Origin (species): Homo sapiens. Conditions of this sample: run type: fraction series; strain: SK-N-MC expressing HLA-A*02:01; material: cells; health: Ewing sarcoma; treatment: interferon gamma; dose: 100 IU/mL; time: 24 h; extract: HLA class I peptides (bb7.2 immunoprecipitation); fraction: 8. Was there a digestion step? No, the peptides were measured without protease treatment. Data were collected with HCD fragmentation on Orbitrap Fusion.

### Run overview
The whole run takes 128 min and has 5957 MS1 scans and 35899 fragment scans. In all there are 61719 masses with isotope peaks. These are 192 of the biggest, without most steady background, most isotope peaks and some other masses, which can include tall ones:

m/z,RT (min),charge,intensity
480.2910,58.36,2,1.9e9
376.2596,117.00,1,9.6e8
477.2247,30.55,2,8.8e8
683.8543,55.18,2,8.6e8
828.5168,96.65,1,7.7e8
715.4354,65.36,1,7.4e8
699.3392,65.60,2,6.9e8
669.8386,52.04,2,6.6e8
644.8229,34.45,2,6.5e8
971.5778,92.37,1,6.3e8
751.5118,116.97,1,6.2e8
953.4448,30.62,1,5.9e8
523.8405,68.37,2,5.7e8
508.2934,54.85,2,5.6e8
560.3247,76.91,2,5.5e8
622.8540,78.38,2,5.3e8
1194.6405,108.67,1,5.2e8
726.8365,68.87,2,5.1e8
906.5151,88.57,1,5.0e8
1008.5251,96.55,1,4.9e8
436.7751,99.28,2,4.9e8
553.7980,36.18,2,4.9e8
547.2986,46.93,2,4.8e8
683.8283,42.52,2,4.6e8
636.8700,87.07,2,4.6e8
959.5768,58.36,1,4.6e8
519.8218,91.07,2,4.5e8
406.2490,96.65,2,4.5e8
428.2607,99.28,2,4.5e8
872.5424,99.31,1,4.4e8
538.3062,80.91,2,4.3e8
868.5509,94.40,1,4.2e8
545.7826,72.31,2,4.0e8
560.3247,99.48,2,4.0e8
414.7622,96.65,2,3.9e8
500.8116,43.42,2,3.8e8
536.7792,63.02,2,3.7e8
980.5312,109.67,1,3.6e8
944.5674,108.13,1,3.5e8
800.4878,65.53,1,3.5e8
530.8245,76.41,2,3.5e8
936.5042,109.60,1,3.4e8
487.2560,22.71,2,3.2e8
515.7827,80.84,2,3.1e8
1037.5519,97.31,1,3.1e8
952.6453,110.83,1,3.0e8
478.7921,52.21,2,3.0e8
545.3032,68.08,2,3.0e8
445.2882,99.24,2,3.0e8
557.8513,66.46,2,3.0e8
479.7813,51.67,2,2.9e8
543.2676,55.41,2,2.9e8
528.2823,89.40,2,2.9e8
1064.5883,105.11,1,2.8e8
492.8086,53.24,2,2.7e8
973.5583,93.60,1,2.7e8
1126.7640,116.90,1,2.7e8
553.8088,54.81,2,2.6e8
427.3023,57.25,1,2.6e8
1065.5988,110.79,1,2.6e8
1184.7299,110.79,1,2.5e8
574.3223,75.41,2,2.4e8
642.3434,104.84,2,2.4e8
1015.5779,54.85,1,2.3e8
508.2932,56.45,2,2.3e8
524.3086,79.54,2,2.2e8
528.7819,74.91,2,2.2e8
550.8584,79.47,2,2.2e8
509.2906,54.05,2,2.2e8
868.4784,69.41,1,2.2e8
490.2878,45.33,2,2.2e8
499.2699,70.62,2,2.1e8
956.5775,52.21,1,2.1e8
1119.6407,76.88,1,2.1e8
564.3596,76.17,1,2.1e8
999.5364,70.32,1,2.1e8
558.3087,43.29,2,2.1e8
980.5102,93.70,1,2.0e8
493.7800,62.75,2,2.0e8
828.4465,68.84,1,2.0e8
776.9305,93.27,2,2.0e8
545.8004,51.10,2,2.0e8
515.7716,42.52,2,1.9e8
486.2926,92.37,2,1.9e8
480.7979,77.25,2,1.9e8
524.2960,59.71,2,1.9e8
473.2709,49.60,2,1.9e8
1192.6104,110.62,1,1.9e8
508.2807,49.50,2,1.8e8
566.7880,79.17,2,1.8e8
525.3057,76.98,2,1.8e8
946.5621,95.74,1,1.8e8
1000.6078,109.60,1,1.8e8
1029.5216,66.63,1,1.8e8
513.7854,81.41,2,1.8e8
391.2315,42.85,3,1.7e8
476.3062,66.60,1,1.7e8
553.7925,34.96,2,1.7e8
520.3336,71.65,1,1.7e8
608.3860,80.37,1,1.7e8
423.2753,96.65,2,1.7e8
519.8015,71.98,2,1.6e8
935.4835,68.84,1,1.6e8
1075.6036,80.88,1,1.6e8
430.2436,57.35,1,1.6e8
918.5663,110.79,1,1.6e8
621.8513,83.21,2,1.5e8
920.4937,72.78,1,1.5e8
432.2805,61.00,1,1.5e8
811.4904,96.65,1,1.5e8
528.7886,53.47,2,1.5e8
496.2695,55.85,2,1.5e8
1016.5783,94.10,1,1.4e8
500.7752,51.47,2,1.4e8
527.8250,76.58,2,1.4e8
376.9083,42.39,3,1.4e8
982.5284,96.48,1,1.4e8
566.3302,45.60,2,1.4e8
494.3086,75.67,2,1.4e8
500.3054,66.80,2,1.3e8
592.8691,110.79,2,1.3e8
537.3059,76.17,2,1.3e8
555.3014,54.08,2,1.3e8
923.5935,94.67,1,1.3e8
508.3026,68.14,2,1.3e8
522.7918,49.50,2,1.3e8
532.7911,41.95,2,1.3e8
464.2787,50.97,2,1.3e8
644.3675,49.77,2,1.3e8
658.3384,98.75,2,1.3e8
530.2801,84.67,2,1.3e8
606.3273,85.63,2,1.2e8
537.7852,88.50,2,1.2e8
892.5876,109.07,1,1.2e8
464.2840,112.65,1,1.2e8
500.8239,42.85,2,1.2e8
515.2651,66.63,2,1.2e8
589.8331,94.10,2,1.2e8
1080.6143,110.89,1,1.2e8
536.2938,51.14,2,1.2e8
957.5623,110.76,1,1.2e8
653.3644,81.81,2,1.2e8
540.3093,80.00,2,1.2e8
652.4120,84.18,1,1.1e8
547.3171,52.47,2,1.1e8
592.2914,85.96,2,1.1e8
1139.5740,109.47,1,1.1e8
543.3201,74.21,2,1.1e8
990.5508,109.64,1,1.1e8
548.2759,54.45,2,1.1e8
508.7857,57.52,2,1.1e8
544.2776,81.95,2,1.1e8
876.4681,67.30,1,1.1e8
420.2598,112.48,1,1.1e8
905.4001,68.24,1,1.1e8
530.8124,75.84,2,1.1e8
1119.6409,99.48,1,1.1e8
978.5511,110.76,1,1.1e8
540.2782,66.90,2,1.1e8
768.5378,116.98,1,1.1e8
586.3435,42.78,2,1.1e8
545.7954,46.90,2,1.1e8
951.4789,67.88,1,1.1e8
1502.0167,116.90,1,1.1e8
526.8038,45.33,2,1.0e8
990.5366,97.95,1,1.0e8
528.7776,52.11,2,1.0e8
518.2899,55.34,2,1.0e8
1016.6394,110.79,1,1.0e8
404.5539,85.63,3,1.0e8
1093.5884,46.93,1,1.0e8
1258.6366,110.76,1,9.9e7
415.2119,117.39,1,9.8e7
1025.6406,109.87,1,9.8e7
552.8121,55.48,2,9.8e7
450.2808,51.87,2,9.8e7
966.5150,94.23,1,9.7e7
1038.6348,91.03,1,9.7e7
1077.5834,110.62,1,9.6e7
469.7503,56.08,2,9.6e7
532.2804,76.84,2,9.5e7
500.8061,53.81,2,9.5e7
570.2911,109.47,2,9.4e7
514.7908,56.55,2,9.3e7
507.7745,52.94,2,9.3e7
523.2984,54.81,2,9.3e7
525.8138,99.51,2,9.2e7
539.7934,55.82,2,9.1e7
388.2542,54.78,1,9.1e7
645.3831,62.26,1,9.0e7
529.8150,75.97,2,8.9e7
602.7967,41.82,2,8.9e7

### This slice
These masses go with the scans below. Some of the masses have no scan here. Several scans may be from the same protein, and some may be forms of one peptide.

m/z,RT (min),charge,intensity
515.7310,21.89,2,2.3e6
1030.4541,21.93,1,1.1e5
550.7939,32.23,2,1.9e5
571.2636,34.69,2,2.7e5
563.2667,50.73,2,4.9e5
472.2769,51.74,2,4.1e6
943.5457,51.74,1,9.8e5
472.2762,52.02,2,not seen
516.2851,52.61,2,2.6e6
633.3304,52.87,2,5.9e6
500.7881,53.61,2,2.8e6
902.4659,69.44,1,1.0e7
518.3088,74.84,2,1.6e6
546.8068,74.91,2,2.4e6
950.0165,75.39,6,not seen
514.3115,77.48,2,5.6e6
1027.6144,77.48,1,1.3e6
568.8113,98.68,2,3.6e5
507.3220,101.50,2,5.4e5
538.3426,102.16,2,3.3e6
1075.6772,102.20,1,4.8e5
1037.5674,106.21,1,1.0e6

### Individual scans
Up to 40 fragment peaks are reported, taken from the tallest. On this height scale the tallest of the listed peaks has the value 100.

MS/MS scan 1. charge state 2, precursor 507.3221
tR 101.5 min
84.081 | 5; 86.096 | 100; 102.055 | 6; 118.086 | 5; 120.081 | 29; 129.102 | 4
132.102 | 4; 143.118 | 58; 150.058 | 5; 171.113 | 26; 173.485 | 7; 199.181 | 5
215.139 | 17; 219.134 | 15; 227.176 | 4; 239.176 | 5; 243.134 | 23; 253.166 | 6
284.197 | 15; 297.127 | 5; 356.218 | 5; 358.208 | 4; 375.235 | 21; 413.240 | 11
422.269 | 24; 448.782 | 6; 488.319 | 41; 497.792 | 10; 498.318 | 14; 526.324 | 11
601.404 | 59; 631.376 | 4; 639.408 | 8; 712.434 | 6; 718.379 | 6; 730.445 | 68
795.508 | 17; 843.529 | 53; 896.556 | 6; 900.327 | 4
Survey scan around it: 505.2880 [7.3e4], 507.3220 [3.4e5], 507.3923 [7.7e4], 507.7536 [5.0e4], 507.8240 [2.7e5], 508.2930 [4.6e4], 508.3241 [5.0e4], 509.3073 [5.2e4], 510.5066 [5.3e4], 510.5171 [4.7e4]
Ranking:
#1 GILELLRTV (near certain, 99%)
From: Suppressor of fused homolog (SUFU, Q9UMX1)
Annotated peaks:
- imm L/I, 86.096
- y6, 730.445
- y5, 601.404
- a2, 143.118
- y7, 843.529
- y4, 488.319
- b2, 171.113
- y7²⁺, 422.269
- internal LE, 243.134
- y3, 375.235
- b7, 795.508
- internal LE-CO, 215.139
- y2, 219.134
- b3, 284.197
- prec-H2O²⁺, 498.318
- b5, 526.324
- b4, 413.240
- b6, 639.408
- b8, 896.556
- y6-H2O, 712.434
- imm E, 102.055
- b8²⁺, 448.782
- internal ILE, 356.218
- y1, 118.086
- internal IL-CO, 199.181
- y3-NH3, 358.208
- internal IL, 227.176

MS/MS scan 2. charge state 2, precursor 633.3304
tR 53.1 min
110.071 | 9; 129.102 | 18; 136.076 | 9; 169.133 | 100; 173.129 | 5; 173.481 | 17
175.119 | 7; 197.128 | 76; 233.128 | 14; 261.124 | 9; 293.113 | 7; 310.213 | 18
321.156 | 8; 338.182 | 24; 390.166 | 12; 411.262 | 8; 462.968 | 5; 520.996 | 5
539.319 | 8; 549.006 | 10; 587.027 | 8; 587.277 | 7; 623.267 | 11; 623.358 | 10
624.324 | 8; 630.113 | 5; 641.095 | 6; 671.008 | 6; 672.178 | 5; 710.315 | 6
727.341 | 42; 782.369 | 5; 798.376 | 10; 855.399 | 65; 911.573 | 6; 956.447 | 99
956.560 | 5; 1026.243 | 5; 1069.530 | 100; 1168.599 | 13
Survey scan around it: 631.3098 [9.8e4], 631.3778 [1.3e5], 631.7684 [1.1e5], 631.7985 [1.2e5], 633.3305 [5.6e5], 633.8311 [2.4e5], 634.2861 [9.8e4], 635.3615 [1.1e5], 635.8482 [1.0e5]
Ranking: unassigned

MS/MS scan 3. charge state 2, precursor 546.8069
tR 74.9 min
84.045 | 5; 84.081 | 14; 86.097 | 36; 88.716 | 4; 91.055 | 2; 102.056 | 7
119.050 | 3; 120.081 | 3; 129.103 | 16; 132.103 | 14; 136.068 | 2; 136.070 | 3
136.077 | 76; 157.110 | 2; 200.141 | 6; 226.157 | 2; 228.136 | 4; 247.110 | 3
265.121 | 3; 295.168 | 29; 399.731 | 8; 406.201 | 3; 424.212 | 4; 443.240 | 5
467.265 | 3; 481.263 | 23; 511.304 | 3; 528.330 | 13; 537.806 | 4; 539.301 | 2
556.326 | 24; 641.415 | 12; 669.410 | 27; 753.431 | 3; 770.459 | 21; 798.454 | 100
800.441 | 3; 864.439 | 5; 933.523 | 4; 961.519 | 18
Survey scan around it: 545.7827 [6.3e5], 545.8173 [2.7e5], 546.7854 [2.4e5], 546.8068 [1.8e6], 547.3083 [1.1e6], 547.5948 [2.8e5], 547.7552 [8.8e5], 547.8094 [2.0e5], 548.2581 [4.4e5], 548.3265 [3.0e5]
Ranking:
#1 RQASIIEYL (near certain, 99%)
From: ATPase family AAA domain-containing protein 5 (ATAD5, Q96QE3)
Annotated peaks:
- b7, 798.454
- imm Y, 136.077
- imm L/I, 86.097
- y2, 295.168
- b6, 669.410
- b5, 556.326
- b8²⁺, 481.263
- a7, 770.459
- b8, 961.519
- y1, 132.103
- a5, 528.330
- a6, 641.415
- b7²⁺, 399.731
- imm E, 102.056
- b4, 443.240
- imm E-H2O, 84.045
- prec-H2O²⁺, 537.806
- y3, 424.212
- a8, 933.523
- y3-H2O, 406.201
- b5-NH3, 539.301

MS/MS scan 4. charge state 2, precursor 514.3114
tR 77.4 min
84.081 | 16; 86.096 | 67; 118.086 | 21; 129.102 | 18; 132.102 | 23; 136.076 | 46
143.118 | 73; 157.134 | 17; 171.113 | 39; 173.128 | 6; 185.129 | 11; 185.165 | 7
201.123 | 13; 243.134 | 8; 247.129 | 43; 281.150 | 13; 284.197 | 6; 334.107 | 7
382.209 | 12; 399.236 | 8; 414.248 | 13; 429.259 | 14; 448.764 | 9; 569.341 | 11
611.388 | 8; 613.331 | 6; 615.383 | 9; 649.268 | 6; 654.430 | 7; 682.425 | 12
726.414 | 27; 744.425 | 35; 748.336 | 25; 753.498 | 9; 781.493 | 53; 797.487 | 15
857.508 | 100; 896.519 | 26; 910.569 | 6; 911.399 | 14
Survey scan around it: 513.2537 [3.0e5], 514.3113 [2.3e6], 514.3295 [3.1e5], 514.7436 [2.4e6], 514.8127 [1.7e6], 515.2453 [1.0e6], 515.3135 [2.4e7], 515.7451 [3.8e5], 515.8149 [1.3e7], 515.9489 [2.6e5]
Ranking:
#1 AVLERLVDI (very likely, 95%)
#2 GLLERVIDL (long shot, 5%)
More than one sequence is compatible with the scan.
From: Ubiquitin-conjugating enzyme E2 Q1 (UBE2Q1, Q7Z7E8)
Annotated peaks for the first candidate:
- y7, 857.508
- a2, 143.118
- imm L/I, 86.096
- b7, 781.493
- y2, 247.129
- b2, 171.113
- y6, 744.425
- y6-H2O, 726.414
- b8, 896.519
- y1, 132.102
- y7²⁺, 429.259
- b6, 682.425
- b5, 569.341
- b8²⁺, 448.764
- y5, 615.383
- a7, 753.498
- internal LER, 399.236
- internal LE, 243.134
- a6, 654.430
- b3, 284.197

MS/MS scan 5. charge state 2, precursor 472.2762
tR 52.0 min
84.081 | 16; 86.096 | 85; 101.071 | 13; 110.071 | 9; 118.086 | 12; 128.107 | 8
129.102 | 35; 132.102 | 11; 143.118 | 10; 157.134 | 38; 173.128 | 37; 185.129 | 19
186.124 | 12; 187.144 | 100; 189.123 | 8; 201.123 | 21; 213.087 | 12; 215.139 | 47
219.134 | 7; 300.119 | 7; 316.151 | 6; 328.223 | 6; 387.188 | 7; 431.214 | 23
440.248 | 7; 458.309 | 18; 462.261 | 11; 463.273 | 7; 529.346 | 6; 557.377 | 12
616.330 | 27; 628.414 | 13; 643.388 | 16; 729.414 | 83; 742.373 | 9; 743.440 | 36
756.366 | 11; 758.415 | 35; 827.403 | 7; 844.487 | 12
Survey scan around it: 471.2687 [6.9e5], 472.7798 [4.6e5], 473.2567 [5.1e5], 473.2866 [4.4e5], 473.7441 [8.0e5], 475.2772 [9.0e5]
Ranking:
#1 TLLGKPDSI (near certain, 99%)
From: Leucine--tRNA ligase, cytoplasmic (LARS1, Q9P2J5)
Annotated peaks:
- a2, 187.144
- imm L/I, 86.096
- y7, 729.414
- b2, 215.139
- y6, 616.330
- y4, 431.214
- y2-H2O, 201.123
- imm K-NH3, 84.081
- internal PD, 213.087
- internal GK, 186.124
- y1, 132.102
- prec-H2O²⁺, 463.273
- internal PDS, 300.119
- y2, 219.134
- y3-H2O, 316.151
- b3, 328.223

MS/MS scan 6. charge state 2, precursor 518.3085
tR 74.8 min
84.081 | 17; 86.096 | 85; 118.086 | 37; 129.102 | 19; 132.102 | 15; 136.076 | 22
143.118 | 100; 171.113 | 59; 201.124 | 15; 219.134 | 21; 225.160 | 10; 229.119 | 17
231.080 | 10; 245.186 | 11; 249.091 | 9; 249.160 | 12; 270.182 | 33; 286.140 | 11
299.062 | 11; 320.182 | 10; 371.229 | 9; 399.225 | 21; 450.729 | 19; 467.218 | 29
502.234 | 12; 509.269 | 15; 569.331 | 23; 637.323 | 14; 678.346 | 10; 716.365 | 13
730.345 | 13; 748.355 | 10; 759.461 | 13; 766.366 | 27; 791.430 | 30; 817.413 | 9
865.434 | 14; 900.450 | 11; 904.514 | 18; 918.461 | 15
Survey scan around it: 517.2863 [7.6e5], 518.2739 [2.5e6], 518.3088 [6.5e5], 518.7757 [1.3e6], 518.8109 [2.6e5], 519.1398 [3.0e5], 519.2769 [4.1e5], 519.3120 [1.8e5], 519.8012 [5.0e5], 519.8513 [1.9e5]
Ranking:
#1 TVKFDSLLL (likely, 65%)
#2 SLEGYKLIL (long shot, 5%)
More than one sequence is compatible with the scan.
Annotated peaks for the first candidate:
- imm L/I, 86.096
- b7, 791.430
- b8, 904.514
- imm K-NH3, 84.081
- y1, 132.102
- b2, 201.124
- y2, 245.186
- b6, 678.346
Probable second peptide in the scan: GIVEGLM[+15.9949]TTV/2 at m/z 518.27, with y1 118.086, b2 171.113, y2 219.134, b3 270.182, y3 320.182, b4 399.225, y4 467.218, b6 569.331, y6 637.323, b7 716.365, y7 766.366, b8 817.413, y8 865.434, b9 918.461

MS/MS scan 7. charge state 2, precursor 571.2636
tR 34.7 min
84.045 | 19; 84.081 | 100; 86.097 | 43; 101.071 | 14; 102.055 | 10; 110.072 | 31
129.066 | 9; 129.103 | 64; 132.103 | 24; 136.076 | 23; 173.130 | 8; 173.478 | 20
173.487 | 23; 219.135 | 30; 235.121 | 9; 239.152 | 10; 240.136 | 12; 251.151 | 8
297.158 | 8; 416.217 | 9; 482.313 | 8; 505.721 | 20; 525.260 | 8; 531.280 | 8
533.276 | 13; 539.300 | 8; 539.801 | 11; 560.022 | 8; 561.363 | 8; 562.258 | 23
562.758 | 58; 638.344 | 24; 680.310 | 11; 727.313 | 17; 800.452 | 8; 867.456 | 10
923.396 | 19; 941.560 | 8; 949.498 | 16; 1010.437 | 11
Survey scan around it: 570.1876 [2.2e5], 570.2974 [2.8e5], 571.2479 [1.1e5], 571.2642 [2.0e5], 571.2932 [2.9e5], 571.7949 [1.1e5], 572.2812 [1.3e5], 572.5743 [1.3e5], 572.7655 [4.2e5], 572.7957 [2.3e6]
Ranking:
#1 KQFEM[+15.9949]ENSL (near certain, 99%)
From: ATPase family AAA domain-containing protein 5 (ATAD5, Q96QE3)
Annotated peaks:
- imm K-NH3, 84.081
- prec-NH3²⁺, 562.758
- imm L/I, 86.097
- y2, 219.135
- y1, 132.103
- prec-H2O²⁺, 562.258
- b8²⁺, 505.721
- imm E-H2O, 84.045
- b7, 923.396
- imm Q, 101.071
- b4, 533.276
- b2-NH3, 240.136
- b5, 680.310
- b8, 1010.437
- imm E, 102.055
- b2-H2O, 239.152

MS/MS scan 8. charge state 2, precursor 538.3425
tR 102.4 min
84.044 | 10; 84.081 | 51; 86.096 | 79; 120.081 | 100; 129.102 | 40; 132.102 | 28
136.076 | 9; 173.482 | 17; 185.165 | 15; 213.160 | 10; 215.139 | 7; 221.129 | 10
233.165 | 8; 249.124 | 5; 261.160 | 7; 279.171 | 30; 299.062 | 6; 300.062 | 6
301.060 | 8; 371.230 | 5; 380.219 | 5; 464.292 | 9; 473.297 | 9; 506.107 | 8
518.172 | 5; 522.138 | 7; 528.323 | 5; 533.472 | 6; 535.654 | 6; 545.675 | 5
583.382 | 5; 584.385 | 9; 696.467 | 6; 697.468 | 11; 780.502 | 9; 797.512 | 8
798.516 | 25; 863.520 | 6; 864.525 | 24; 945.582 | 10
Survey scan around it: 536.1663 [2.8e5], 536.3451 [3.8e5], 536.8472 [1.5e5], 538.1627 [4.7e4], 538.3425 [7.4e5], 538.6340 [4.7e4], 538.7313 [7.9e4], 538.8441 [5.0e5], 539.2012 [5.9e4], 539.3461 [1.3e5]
Ranking:
#1 LVIVSALTFI (very likely, 85%)
From: Receptor-type tyrosine-protein phosphatase zeta (PTPRZ1, P23471)
Annotated peaks:
- imm F, 120.081
- imm L/I, 86.096
- y2, 279.171
- y1, 132.102
- a2, 185.165
- internal TF-CO, 221.129
- b2, 213.160
- b8, 797.512
- y2-H2O, 261.160
- internal LT, 215.139
- b7, 696.467
- y8, 863.520
- b6, 583.382
- internal TF, 249.124
- y3, 380.219
- internal IVSA, 371.230

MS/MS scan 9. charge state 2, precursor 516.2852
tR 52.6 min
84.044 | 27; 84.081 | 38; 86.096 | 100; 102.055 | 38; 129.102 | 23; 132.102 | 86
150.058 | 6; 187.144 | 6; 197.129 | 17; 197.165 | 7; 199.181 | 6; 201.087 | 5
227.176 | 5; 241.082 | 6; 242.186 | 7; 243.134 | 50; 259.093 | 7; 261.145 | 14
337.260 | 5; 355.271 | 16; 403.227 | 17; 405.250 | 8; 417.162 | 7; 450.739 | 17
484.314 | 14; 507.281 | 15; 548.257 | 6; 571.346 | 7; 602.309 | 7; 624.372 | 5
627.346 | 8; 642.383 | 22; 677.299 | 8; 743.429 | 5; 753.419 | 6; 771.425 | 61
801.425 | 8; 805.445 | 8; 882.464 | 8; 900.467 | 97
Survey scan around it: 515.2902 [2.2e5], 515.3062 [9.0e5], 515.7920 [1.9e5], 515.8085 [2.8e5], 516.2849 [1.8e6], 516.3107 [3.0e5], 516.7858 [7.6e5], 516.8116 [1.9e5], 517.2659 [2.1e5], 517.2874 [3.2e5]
Ranking:
#1 KLIESAEEL (near certain, 99%)
From: DnaJ homolog subfamily C member 3 (DNAJC3, Q13217)
Annotated peaks:
- imm L/I, 86.096
- b8, 900.467
- y1, 132.102
- b7, 771.425
- y2-H2O, 243.134
- imm E, 102.055
- imm K-NH3, 84.081
- imm E-H2O, 84.044
- b6, 642.383
- b8²⁺, 450.739
- b3, 355.271
- prec-H2O²⁺, 507.281
- y2, 261.145
- b4, 484.314
- y6, 677.299
- b8-H2O, 882.464
- internal ESAE, 417.162
- internal EE, 259.093
- b5, 571.346
- b2, 242.186
- internal EE-H2O, 241.082
- internal LI-CO, 199.181
- b7-H2O, 753.419
- y5, 548.257
- b3-H2O, 337.260
- internal AE, 201.087
- b6-H2O, 624.372
- internal LI, 227.176
- a7, 743.429

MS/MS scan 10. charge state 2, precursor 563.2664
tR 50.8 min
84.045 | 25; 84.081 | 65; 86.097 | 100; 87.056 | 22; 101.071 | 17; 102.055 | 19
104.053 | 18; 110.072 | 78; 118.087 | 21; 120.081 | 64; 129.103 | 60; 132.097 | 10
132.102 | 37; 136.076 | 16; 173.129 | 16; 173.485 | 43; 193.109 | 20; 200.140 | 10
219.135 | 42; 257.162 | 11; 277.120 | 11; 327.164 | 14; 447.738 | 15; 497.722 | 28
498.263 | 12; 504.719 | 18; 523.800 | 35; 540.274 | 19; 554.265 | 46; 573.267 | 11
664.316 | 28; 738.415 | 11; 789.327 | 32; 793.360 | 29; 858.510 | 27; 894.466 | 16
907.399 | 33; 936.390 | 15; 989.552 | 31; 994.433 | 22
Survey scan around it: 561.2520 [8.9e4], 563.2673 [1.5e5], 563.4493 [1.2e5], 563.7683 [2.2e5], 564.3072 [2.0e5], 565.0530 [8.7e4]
Against scan 7, the neutral mass is about 15.99 Da lighter. The peaks in common include that scan's y1 and y2. Moved by the same mass, divided by the ion's charge: that scan's b5 to 664.316, b7 to 907.399, b8 to 994.433, b8²⁺ to 497.722.
Ranking:
#1 KQFEMENSL (near certain, 99%)
From: ATPase family AAA domain-containing protein 5 (ATAD5, Q96QE3)
Annotated peaks:
- imm L/I, 86.097
- imm K-NH3, 84.081
- imm F, 120.081
- prec-H2O²⁺, 554.265
- y2, 219.135
- y1, 132.102
- b7, 907.399
- b6, 793.360
- b5, 664.316
- b8²⁺, 497.722
- imm E-H2O, 84.045
- imm N, 87.056
- b8, 994.433
- imm E, 102.055
- imm M, 104.053
- imm Q, 101.071
- b2, 257.162

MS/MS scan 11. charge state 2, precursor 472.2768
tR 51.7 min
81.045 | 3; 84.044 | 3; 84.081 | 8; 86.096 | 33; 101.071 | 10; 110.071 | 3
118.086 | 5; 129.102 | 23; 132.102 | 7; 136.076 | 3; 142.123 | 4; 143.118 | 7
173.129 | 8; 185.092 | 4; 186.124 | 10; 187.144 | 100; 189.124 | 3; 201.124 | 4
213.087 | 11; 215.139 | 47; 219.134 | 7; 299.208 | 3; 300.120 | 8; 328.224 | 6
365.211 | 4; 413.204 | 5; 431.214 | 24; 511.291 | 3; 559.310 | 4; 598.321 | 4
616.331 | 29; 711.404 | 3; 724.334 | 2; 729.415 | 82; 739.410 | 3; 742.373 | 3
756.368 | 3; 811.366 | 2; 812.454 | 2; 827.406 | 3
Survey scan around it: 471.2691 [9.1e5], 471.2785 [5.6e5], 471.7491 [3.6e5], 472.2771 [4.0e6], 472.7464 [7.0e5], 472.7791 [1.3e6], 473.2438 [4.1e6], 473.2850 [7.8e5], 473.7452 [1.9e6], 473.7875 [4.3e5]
The same precursor as scan 5 and at about the same time. Shared peaks include scan 5's b2, b3, y1, y2, y4, y6 and y7.
Ranking:
#1 TLLGKPDSI (near certain, 99%)
From: Leucine--tRNA ligase, cytoplasmic (LARS1, Q9P2J5)
Annotated peaks:
- a2, 187.144
- y7, 729.415
- b2, 215.139
- imm L/I, 86.096
- y6, 616.331
- y4, 431.214
- internal PD, 213.087
- internal GK, 186.124
- imm K-NH3, 84.081
- internal PDS, 300.120
- y2, 219.134
- y1, 132.102
- b3, 328.224
- y4-H2O, 413.204
- y6-H2O, 598.321
- y7²⁺, 365.211
- y5, 559.310
- y2-H2O, 201.124
- internal PD-CO, 185.092
- internal LGK, 299.208
- y7-H2O, 711.404
- b8, 812.454

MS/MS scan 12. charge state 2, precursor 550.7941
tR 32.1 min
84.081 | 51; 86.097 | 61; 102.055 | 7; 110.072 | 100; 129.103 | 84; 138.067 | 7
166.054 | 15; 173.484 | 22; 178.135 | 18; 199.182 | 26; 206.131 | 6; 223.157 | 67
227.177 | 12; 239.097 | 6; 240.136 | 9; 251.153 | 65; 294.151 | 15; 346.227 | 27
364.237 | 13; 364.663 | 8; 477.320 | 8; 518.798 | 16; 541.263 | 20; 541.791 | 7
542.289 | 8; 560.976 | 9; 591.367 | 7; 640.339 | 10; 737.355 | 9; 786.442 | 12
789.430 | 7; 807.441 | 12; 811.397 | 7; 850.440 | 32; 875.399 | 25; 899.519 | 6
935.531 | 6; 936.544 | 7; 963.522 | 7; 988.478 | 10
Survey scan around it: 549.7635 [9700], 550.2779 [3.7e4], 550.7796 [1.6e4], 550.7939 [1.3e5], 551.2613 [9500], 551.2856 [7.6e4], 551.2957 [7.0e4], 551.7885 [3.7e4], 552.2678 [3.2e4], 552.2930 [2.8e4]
Ranking:
#1 HLLLNSEKM[+15.9949] (near certain, 99%)
From: Leucine--tRNA ligase, cytoplasmic (LARS1, Q9P2J5)
Annotated peaks:
- imm H, 110.072
- a2, 223.157
- b2, 251.153
- imm L/I, 86.097
- imm K-NH3, 84.081
- y7, 850.440
- b3-H2O, 346.227
- internal LL-CO, 199.182
- prec-CH4SO²⁺, 518.798
- y1, 166.054
- y2, 294.151
- b3, 364.237
- internal LL, 227.177
- b7, 807.441
- y7-CH4SO, 786.442
- y6, 737.355
- b4, 477.320
- prec-NH3²⁺, 542.289
- b7-H2O, 789.430
- prec-H2O²⁺, 541.791
- imm E, 102.055
- y8, 963.522
- b5, 591.367
- b8, 935.531

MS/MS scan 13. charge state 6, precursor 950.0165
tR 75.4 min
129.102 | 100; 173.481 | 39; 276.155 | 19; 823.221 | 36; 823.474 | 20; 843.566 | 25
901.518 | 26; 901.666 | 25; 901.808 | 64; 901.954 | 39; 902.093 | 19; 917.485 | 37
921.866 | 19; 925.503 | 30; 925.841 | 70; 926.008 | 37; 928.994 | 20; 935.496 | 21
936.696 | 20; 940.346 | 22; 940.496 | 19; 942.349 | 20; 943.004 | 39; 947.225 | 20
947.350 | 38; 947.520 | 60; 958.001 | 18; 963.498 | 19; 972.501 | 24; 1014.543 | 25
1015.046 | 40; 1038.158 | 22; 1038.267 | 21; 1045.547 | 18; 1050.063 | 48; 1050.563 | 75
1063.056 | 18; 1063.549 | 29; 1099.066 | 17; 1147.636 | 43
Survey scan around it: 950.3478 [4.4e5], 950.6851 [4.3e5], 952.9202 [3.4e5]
Ranking: unassigned

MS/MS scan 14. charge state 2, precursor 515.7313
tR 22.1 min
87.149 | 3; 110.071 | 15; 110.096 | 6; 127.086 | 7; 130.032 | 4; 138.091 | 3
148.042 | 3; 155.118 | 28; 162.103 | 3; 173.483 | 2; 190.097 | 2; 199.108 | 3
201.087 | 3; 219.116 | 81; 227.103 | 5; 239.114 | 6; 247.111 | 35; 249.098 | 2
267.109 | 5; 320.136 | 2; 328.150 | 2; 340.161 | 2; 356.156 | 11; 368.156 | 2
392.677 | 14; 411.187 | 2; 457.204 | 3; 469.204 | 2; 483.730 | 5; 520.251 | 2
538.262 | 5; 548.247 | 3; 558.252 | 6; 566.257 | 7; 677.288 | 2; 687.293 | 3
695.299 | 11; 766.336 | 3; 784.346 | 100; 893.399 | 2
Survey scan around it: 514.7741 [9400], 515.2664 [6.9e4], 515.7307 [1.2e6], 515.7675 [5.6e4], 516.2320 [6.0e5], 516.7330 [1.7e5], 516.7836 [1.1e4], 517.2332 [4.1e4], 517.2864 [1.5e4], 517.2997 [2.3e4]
Ranking:
#1 M[+15.9949]VPETTHEA (near certain, 99%)
From: RING-type E3 ubiquitin-protein ligase PPIL2 (PPIL2, Q13356)
Annotated peaks:
- y7, 784.346
- a2, 219.116
- b2, 247.111
- imm H, 110.071
- y7²⁺, 392.677
- y3, 356.156
- internal PETTHE, 695.299
- internal PETTH, 566.257
- y5, 558.252
- internal TH, 239.114
- internal HE, 267.109
- prec-CH4SO²⁺, 483.730
- internal PE, 227.103
- y4, 457.204
- internal PE-CO, 199.108
- y7-H2O, 766.336
- y6, 687.293
- y2-H2O, 201.087
- internal ETTH, 469.204
- internal PET, 328.150
- internal HE-H2O, 249.098
- internal TTH, 340.161
- internal THE, 368.156

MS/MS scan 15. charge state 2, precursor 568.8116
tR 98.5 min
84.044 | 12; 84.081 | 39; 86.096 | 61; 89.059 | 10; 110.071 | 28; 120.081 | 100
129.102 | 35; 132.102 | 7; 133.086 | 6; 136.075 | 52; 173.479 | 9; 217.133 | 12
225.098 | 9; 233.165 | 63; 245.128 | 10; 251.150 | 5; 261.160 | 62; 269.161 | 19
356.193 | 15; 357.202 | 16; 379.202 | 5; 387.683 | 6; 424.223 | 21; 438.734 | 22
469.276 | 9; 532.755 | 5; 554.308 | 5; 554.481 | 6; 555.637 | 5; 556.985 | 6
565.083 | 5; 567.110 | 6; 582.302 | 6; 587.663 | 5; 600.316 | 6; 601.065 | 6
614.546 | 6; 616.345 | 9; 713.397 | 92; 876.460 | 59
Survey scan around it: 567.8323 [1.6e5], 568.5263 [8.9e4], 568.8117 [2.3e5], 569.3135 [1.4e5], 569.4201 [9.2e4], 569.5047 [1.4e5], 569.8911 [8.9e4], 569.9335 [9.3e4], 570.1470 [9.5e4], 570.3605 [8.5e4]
Ranking:
#1 FLYPFLSHL (near certain, 99%)
From: EMILIN-2 (EMILIN2, Q9BXX0)
Annotated peaks:
- imm F, 120.081
- y6, 713.397
- a2, 233.165
- b2, 261.160
- imm L/I, 86.096
- y7, 876.460
- imm Y, 136.075
- imm H, 110.071
- y7²⁺, 438.734
- b3, 424.223
- y2, 269.161
- y6²⁺, 357.202
- y3, 356.193
- internal PF-CO, 217.133
- internal PF, 245.128
- y5, 616.345
- y4, 469.276
- internal SH, 225.098
- y1, 132.102
- internal PFLSH, 582.302
- y2-H2O, 251.150

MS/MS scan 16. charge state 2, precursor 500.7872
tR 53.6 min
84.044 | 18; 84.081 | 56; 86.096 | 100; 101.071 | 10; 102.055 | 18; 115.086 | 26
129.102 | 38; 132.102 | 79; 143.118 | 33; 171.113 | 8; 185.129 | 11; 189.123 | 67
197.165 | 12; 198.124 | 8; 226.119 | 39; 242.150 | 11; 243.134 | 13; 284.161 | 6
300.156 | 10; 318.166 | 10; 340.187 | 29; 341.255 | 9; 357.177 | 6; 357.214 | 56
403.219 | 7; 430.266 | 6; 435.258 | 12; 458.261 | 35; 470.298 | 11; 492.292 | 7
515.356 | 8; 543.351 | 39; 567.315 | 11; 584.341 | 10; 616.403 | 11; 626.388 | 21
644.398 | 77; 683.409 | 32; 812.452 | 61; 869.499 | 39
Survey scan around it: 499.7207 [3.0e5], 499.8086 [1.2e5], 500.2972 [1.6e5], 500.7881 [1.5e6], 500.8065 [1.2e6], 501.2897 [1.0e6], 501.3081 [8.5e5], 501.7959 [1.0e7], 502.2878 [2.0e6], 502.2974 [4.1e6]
Ranking:
#1 KVLENVEGL (near certain, 99%)
From: Phosphatidylinositol 3,4,5-trisphosphate-dependent Rac exchanger 1 protein (PREX1, Q8TCU6)
Annotated peaks:
- imm L/I, 86.096
- y1, 132.102
- y2, 189.123
- b7, 812.452
- imm K-NH3, 84.081
- b6, 683.409
- imm E, 102.055
- imm E-H2O, 84.044
- b5-NH3, 567.315
- b4, 470.298
- b5, 584.341
- y3, 318.166
- y3-H2O, 300.156
- b3, 341.255
- y2-H2O, 171.113
- internal LEN, 357.177
- b5-NH3²⁺, 284.161
Probable second peptide in the scan: KISTITPQI/2 at m/z 500.81, with y3 357.214, b4 430.266, y4 458.261, b5 543.351, b6 644.398

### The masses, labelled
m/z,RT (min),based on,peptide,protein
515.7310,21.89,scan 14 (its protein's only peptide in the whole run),M[+15.9949]VPETTHEA,PPIL2 (rests on one peptide)
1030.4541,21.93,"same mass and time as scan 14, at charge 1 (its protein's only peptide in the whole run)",M[+15.9949]VPETTHEA,PPIL2 (rests on one peptide)
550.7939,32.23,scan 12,HLLLNSEKM[+15.9949],LARS1
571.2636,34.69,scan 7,KQFEM[+15.9949]ENSL,ATAD5
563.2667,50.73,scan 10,KQFEMENSL,ATAD5
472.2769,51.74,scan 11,TLLGKPDSI,LARS1
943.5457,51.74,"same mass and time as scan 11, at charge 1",TLLGKPDSI,LARS1
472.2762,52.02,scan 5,TLLGKPDSI,LARS1
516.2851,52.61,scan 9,KLIESAEEL,DNAJC3
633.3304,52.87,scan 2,unassigned,-
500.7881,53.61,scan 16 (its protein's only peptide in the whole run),KVLENVEGL,PREX1 (rests on one peptide)
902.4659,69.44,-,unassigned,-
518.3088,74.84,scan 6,TVKFDSLLL (uncertain),-
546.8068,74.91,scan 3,RQASIIEYL,ATAD5
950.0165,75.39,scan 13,unassigned,-
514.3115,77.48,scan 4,AVLERLVDI,UBE2Q1
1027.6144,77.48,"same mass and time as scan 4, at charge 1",AVLERLVDI,UBE2Q1
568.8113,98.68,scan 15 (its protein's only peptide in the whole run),FLYPFLSHL,EMILIN2 (rests on one peptide)
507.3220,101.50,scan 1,GILELLRTV,SUFU
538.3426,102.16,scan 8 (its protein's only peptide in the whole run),LVIVSALTFI,PTPRZ1 (rests on one peptide)
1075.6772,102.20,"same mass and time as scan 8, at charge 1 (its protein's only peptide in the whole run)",LVIVSALTFI,PTPRZ1 (rests on one peptide)
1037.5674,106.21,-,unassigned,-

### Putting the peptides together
- Scans 3, 7 and 10: 2 peptides of ATPase family AAA domain-containing protein 5 (ATAD5, Q96QE3). These scans cover residues 347-355 and 1790-1798 of its 1844 residues.
- Scans 5, 11 and 12: 2 peptides of Leucine--tRNA ligase, cytoplasmic (LARS1, Q9P2J5). These scans cover residues 709-717 and 872-880 of its 1176 residues.